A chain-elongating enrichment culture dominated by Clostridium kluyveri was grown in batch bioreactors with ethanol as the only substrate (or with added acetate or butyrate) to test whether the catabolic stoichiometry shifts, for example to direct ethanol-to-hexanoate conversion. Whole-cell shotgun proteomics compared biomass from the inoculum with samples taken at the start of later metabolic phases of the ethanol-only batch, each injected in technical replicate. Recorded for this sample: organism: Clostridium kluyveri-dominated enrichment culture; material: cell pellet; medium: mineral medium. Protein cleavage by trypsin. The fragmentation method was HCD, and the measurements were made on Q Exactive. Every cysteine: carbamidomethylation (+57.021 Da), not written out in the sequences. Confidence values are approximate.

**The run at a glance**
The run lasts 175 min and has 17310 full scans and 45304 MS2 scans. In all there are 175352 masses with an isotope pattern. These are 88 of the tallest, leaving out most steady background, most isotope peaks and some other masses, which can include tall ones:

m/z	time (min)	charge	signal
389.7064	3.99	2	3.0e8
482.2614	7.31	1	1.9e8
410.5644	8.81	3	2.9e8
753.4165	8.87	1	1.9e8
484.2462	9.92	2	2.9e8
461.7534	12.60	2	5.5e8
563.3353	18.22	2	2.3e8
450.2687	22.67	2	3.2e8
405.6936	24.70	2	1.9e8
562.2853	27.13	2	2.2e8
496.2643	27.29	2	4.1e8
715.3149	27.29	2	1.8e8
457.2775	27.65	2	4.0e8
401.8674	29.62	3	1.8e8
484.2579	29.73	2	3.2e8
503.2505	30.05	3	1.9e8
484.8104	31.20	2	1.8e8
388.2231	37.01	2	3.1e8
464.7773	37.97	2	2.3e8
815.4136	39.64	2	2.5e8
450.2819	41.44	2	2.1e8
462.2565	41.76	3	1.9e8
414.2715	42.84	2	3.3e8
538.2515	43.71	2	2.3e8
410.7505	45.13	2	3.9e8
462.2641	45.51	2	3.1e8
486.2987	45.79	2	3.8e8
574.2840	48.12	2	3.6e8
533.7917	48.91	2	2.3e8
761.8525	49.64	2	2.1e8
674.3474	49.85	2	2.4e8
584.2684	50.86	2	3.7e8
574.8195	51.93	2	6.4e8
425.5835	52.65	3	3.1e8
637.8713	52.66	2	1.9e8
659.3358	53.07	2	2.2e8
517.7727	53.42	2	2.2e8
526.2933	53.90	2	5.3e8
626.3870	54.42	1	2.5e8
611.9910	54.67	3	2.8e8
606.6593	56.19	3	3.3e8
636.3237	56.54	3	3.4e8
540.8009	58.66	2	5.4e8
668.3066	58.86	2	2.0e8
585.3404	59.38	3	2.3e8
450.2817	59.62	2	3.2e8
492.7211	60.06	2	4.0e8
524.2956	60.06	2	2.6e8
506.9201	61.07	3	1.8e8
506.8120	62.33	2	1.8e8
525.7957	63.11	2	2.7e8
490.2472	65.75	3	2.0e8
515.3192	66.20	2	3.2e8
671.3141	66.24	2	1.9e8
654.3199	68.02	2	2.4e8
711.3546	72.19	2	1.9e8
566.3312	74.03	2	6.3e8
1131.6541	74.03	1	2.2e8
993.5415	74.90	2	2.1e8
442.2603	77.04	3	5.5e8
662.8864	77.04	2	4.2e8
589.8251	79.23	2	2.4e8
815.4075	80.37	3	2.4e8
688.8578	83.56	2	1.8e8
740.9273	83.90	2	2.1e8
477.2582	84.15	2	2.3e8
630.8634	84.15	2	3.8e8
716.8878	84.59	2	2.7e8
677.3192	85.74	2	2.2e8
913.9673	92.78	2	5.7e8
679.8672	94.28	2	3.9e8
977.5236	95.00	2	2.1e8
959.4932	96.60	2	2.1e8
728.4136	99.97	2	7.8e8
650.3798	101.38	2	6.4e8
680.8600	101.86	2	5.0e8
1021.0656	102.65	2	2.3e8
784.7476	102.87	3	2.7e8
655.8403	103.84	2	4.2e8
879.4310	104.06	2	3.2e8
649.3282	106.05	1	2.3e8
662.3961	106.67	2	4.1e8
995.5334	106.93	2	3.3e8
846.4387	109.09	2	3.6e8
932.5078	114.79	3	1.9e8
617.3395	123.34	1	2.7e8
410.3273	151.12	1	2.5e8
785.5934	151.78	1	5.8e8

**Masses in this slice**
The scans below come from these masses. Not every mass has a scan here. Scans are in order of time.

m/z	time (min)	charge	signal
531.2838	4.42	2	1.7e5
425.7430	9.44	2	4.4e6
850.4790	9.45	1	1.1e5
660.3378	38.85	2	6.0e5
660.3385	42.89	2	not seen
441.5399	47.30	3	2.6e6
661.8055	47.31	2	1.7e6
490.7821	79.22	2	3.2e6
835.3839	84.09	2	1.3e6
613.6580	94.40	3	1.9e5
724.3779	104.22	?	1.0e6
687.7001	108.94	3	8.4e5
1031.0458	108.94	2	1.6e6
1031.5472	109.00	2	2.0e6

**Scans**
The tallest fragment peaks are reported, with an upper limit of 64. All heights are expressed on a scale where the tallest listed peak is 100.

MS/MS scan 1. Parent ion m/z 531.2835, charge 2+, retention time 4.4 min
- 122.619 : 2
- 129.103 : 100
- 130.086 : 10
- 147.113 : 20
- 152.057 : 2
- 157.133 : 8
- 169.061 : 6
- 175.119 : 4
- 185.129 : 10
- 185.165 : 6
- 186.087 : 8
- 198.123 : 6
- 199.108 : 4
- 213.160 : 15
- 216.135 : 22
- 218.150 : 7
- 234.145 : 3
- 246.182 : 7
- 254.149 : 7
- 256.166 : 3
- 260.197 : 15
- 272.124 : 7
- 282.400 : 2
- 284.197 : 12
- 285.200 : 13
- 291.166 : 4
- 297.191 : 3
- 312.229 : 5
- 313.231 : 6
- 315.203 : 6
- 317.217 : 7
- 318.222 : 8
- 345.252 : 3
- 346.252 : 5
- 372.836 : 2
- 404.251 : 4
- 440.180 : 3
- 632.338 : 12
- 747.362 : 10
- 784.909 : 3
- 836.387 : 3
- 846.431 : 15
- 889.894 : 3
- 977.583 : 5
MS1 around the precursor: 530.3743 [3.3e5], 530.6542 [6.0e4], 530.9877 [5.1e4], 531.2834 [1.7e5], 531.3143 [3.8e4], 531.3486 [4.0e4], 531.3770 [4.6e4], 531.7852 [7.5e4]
Identified fragments:
147.113,y1 +K
234.145,y2 +S
291.166,y3 +G
404.251,y4 +L
632.338,y7 +GGN
747.362,y8 +D
846.431,y9 +V
216.135,b2 +SK
315.203,b3 +V
129.103,y1-H2O
130.086,y1-NH3
198.123,b2-H2O
199.108,b2-NH3
297.191,b3-H2O
272.124,VDG internal
Best hit: SKVDGGNLGSK, high, 99%

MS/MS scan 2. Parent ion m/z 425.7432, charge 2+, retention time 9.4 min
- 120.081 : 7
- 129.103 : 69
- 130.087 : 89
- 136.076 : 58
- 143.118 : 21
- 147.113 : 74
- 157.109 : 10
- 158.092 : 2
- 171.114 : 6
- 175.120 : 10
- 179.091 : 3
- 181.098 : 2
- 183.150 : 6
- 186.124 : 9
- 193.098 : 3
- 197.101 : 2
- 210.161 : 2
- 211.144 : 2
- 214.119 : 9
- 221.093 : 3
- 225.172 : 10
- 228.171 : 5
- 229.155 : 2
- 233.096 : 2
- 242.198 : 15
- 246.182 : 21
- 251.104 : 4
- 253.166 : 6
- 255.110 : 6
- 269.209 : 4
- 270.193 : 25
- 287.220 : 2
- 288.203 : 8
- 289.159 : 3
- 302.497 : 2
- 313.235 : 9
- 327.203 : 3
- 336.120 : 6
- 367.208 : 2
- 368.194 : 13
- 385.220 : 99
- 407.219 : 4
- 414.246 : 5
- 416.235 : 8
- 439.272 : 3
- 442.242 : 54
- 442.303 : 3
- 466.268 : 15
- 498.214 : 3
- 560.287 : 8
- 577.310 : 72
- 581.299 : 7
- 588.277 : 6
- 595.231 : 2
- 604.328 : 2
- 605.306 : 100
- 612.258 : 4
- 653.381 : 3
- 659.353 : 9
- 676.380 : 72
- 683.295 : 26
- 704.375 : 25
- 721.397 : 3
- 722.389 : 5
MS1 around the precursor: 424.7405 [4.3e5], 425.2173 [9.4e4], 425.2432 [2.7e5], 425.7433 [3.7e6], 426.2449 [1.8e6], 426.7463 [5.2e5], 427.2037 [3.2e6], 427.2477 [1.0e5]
Identified fragments:
147.113,y1 +K
246.182,y2 +V
466.268,y4 +GY
581.299,y5 +N[Deamidated]
270.193,b2 +RI
385.220,b3 +N[Deamidated]
442.242,b4 +G
605.306,b5 +Y
704.375,b6 +V
129.103,y1-H2O
130.087,y1-NH3
228.171,y2-H2O
229.155,y2-NH3
253.166,b2-NH3
367.208,b3-H2O
368.194,b3-NH3
588.277,b5-NH3
242.198,a2
414.246,a4
577.310,a5
676.380,a6
193.098,GY-CO internal
221.093,GY internal
336.120,N[Deamidated]GY internal
136.076,imm. Y
Best hit: RIN[Deamidated]GYVK, high, 98%

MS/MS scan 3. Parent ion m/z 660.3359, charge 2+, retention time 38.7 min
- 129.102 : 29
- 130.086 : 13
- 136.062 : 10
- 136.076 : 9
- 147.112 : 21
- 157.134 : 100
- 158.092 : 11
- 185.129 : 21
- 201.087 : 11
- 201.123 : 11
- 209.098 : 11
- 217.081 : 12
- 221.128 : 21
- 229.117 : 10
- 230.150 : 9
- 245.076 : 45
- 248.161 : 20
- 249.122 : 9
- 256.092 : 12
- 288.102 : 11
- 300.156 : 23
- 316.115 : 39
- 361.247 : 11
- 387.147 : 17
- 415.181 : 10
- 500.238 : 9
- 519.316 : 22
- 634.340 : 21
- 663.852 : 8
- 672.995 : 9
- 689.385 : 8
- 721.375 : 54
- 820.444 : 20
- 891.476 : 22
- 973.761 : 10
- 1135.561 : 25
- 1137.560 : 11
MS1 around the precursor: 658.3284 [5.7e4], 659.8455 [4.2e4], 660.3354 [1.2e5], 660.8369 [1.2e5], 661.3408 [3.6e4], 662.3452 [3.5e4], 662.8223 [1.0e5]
Identified fragments:
147.112,y1 +K
248.161,y2 +T
361.247,y3 +I
519.316,y5 +GT
634.340,y6 +N[Deamidated]
721.375,y7 +S
820.444,y8 +V
891.476,y9 +A
1135.561,y11 +DE
185.129,b2 +AI
300.156,b3 +D
500.238,b5 +EA
129.102,y1-H2O
130.086,y1-NH3
230.150,y2-H2O
157.134,a2
201.087,EA internal
201.123,ID-CO internal
217.081,DE-CO internal
229.117,ID internal
245.076,DE internal
316.115,DEA internal
415.181,DEAV internal
Best hit: AIDEAVSN[Deamidated]GTITK, high, 99%

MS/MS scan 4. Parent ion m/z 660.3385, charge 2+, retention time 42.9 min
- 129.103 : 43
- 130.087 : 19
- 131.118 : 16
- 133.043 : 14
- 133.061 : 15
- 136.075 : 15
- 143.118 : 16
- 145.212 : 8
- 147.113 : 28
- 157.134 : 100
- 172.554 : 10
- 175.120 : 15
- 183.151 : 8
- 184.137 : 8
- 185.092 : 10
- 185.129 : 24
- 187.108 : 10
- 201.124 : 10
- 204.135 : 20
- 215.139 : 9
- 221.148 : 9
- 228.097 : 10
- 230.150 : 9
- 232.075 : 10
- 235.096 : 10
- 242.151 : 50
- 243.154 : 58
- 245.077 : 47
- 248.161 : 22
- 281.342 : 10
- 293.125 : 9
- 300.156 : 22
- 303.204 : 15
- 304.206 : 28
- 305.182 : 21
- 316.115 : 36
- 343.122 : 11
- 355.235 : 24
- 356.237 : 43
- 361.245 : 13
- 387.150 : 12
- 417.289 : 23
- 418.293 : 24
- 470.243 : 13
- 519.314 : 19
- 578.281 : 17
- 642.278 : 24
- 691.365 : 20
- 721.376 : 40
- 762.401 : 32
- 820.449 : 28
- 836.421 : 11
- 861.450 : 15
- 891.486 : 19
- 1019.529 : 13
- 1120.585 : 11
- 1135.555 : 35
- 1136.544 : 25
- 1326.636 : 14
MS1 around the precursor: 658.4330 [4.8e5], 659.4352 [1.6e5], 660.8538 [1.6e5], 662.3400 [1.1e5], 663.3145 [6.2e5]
The same precursor as scan 3, but 4 min later. Shared peaks include scan 3's y1, y2, y3, y5, y7, y8, y9 and y11.
Identified fragments:
147.113,y1 +K
248.161,y2 +T
361.245,y3 +I
519.314,y5 +GT
721.376,y7 +SN[Deamidated]
820.449,y8 +V
891.486,y9 +A
1135.555,y11 +DE
185.129,b2 +AI
300.156,b3 +D
129.103,y1-H2O
130.087,y1-NH3
230.150,y2-H2O
157.134,a2
316.115,DEA internal
Best hit: AIDEAVSN[Deamidated]GTITK, high, 98%

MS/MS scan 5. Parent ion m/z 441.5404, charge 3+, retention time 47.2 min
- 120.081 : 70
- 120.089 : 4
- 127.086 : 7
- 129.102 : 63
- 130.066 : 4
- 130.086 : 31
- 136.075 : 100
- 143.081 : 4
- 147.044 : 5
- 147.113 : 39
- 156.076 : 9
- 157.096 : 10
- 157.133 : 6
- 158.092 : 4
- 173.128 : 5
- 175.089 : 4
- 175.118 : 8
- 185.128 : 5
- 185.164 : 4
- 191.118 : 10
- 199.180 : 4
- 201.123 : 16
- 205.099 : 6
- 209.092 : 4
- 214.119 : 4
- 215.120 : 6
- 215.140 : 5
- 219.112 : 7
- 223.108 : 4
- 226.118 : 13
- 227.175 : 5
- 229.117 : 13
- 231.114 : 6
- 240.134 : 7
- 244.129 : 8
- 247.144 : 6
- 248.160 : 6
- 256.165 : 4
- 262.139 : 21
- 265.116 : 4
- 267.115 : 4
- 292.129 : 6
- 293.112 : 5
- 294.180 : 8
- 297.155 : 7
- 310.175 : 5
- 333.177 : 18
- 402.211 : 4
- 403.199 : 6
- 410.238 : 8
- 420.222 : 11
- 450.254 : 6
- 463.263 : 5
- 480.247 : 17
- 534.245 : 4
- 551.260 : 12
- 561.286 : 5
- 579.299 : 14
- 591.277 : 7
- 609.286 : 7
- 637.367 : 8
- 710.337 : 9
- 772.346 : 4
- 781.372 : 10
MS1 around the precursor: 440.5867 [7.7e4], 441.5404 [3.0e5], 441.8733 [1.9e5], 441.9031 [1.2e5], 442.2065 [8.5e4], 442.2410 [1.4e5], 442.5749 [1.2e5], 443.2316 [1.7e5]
Identified fragments:
147.113,y1 +K
262.139,y2 +D
333.177,y3 +A
480.247,y4 +F
609.286,y5 +E
772.346,y6 +Y
420.222,b3 +KQY
551.260,b4 +M
129.102,y1-H2O
130.086,y1-NH3
244.129,y2-H2O
591.277,y5-H2O
240.134,b2-NH3
120.081,b2-H2O 2+
402.211,b3-H2O
403.199,b3-NH3
534.245,b4-NH3
191.118,FA-CO internal
219.112,FA internal
265.116,YE-CO internal
292.129,QY internal
293.112,YE internal
136.075,imm. Y
Best hit: KQYMYEFADK, high, 99%

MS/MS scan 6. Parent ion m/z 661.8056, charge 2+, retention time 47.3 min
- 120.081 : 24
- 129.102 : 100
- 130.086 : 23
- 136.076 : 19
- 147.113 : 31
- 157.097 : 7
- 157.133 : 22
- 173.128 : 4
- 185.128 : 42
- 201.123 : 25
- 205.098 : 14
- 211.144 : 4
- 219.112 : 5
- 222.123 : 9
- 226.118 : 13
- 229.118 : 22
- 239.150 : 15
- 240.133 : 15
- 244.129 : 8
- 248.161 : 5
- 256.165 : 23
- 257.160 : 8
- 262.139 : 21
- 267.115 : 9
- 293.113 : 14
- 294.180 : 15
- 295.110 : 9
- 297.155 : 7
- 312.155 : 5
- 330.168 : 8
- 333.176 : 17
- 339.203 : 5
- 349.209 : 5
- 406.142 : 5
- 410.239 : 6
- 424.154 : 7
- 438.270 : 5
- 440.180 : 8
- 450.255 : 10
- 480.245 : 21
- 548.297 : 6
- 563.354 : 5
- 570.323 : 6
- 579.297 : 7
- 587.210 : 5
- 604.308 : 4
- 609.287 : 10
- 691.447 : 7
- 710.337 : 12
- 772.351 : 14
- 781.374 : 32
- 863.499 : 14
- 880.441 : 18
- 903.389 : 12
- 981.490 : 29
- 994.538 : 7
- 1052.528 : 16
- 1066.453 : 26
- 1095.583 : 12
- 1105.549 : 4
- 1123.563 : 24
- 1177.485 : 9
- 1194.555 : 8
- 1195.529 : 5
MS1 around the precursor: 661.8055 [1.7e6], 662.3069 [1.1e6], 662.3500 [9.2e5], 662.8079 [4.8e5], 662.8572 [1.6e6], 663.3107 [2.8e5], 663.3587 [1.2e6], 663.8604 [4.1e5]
Same neutral mass as scan 5, at another charge and at about the same time. Recurring here: that scan's y1, y2, y3, y4, y5 and y6.
Identified fragments:
147.113,y1 +K
262.139,y2 +D
333.176,y3 +A
480.245,y4 +F
609.287,y5 +E
772.351,y6 +Y
903.389,y7 +M
1066.453,y8 +Y
257.160,b2 +KQ
129.102,y1-H2O
130.086,y1-NH3
244.129,y2-H2O
1177.485,y9-NH3
239.150,b2-H2O
240.133,b2-NH3
406.142,MYE-H2O internal
424.154,MYE internal
440.180,YEF internal
120.081,imm. F
136.076,imm. Y
Best hit: KQYMYEFADK, high, 99%

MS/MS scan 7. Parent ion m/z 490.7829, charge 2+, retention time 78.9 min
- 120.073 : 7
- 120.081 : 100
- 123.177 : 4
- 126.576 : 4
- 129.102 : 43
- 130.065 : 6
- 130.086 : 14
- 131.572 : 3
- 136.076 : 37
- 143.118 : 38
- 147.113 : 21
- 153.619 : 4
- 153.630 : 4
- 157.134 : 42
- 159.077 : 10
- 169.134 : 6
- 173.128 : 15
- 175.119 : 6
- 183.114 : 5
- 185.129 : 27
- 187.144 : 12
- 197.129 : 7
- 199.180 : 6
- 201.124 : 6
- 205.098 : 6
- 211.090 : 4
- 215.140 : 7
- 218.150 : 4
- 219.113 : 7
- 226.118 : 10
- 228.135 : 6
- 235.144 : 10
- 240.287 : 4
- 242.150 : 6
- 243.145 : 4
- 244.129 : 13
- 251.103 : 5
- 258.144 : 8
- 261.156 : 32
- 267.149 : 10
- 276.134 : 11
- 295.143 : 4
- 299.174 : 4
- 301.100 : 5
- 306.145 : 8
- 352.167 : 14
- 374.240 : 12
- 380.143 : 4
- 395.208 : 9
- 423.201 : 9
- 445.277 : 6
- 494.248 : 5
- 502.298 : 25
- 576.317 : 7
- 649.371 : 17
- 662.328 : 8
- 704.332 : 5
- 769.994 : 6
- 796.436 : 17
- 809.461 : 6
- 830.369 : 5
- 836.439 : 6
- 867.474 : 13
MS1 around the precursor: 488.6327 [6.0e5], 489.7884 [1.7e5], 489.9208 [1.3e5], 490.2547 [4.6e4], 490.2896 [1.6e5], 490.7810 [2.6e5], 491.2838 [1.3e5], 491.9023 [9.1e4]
Identified fragments:
147.113,y1 +K
261.156,y2 +N
374.240,y3 +I
445.277,y4 +A
502.298,y5 +G
649.371,y6 +F
796.436,y7 +F
867.474,y8 +A
185.129,b2 +IA
129.102,y1-H2O
130.086,y1-NH3
243.145,y2-H2O
244.129,y2-NH3
157.134,a2
205.098,FG internal
219.113,AF internal
228.135,IN internal
242.150,GAI internal
267.149,FF-CO internal
276.134,FGA internal
295.143,FF internal
299.174,AIN internal
352.167,FFG internal
423.201,AFFG internal
120.081,imm. F
Best hit: IAFFGAINK, high, 99%

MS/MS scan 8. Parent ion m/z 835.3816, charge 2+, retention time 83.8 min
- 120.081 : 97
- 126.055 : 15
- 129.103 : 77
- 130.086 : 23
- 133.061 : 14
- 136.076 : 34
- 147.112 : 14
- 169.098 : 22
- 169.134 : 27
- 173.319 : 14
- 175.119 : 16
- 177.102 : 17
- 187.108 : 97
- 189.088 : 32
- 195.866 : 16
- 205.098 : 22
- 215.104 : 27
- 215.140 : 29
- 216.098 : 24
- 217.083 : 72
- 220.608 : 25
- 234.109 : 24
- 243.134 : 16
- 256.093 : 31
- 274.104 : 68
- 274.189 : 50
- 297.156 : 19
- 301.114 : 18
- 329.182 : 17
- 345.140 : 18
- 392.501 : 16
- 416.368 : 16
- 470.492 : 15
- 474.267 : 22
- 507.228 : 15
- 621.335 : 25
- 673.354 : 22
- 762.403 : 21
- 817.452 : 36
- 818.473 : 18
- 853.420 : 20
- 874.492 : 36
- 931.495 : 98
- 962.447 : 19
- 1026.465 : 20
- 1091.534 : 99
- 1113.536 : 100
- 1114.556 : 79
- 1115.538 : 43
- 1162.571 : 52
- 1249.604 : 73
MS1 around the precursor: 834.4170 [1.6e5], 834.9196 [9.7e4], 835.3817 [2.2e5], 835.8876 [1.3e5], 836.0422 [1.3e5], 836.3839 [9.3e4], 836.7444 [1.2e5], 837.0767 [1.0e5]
Identified fragments:
175.119,y1 +R
274.189,y2 +V
474.267,y4 +AE
621.335,y5 +F
817.452,y7 +PV
931.495,y9 +GG
1091.534,y10 +C
1162.571,y11 +A
1249.604,y12 +S
217.083,b2 +SE
274.104,b3 +G
256.093,b3-H2O
189.088,a2
177.102,GF-CO internal
205.098,GF internal
120.081,imm. F
Best hit: SEGFSACGGPVFAEVR, high, 99%

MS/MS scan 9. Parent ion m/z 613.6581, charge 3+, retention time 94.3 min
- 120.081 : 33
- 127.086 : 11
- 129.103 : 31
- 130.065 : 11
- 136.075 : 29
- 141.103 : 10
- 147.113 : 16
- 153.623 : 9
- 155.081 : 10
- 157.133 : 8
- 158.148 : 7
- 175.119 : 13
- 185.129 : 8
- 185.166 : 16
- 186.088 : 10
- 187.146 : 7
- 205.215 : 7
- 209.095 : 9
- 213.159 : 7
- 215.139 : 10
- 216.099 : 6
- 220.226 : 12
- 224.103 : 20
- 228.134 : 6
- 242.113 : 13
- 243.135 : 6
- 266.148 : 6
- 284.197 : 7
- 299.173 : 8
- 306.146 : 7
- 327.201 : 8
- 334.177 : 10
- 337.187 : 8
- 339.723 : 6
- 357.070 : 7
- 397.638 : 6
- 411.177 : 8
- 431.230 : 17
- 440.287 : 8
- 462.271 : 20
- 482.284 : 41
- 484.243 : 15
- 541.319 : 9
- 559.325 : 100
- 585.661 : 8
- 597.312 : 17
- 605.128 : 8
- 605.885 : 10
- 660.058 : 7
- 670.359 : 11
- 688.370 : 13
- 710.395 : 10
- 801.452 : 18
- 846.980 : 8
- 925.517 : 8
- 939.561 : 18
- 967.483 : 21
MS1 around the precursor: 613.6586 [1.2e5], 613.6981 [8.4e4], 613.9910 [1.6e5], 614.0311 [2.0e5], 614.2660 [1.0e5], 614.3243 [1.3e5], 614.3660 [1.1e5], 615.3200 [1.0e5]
Identified fragments:
175.119,y1 +R
482.284,y4 +HGL
597.312,y5 +N[Deamidated]
710.395,y6 +I
967.483,y8 +PC
484.243,y8 2+
155.081,b2 +GP
242.113,b3 +S
801.452,b8
224.103,b3-H2O
337.187,b4-H2O
127.086,a2
284.197,IVA internal
306.146,AYA internal
334.177,VAY internal
136.075,imm. Y
Best hit: GPSLIVAYAPCIN[Deamidated]HGLR, high, 99%

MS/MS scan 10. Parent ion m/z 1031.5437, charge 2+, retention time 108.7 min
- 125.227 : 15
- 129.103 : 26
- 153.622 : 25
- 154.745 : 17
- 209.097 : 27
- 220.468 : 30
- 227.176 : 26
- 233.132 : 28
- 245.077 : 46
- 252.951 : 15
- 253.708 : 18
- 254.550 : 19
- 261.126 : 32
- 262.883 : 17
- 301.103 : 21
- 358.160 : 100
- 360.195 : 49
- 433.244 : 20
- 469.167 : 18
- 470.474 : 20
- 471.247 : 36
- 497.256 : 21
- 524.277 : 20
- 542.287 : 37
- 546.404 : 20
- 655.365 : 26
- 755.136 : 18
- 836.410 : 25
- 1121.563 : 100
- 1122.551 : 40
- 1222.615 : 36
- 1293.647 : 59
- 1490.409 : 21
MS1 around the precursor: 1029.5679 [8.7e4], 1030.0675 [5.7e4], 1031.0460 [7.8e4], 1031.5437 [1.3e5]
Identified fragments:
433.244,y4
1121.563,y11
1222.615,y12 +T
1293.647,y13 +A
245.077,b2 +ED
358.160,b3 +L
471.247,b4 +I
655.365,b6 +LA
129.103,y1-H2O
227.176,LI internal
Best hit: EDLILAIATPSAQAAYNATK selected as M+1, medium, 80% / EDLIALIATPSAQAAYNATK selected as M+1, very low, 10%
These differ by one swap of neighbours.

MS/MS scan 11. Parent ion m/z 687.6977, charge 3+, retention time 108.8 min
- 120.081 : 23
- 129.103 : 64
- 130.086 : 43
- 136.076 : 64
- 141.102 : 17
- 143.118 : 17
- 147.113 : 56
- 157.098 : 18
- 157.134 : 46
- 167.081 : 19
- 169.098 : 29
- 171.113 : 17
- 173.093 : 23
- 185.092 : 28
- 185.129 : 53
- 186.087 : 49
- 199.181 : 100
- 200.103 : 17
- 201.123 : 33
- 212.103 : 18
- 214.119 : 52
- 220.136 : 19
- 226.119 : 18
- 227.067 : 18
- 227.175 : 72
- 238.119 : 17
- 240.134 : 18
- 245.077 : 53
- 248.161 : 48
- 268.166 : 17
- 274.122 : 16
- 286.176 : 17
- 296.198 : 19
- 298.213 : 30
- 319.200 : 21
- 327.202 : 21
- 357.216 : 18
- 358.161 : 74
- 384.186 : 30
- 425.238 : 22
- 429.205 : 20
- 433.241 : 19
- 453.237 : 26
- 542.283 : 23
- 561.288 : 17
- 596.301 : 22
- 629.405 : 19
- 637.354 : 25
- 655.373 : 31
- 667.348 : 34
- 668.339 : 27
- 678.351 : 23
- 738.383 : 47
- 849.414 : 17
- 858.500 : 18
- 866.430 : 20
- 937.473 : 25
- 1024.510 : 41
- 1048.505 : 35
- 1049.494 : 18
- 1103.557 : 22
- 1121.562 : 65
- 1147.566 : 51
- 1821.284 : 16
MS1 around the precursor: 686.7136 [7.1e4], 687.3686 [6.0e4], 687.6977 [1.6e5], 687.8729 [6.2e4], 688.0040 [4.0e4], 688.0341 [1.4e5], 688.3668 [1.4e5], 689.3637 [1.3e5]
Identified fragments:
147.113,y1 +K
248.161,y2 +T
319.200,y3 +A
433.241,y4 +N
596.301,y5 +Y
667.348,y6 +A
738.383,y7 +A
866.430,y8 +Q
937.473,y9 +A
1024.510,y10 +S
1121.562,y11 +P
561.288,y11 2+
245.077,b2 +ED
358.161,b3 +L
655.373,b6 +ILA
129.103,y1-H2O
130.086,y1-NH3
849.414,y8-NH3
1103.557,y11-H2O
227.067,b2-H2O
453.237,b4-H2O
637.354,b6-H2O
268.166,IAT-H2O internal
286.176,IAT internal
298.213,ILA internal
357.216,AIAT internal
384.186,PSAQ internal
136.076,imm. Y
Best hit: EDLILAIATPSAQAAYNATK, high, 99%

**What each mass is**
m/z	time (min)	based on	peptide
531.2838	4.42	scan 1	SKVDGGNLGSK
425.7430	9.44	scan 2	RIN[Deamidated]GYVK
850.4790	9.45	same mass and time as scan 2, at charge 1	RIN[Deamidated]GYVK
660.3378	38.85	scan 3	AIDEAVSN[Deamidated]GTITK
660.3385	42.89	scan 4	AIDEAVSN[Deamidated]GTITK
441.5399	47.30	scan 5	KQYMYEFADK
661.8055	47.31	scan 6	KQYMYEFADK
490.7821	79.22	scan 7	IAFFGAINK
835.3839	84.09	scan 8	SEGFSACGGPVFAEVR
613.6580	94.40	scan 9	GPSLIVAYAPCIN[Deamidated]HGLR
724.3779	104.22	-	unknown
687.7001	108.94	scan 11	EDLILAIATPSAQAAYNATK
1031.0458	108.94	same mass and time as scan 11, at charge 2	EDLILAIATPSAQAAYNATK
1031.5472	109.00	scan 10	EDLILAIATPSAQAAYNATK selected as M+1 (uncertain)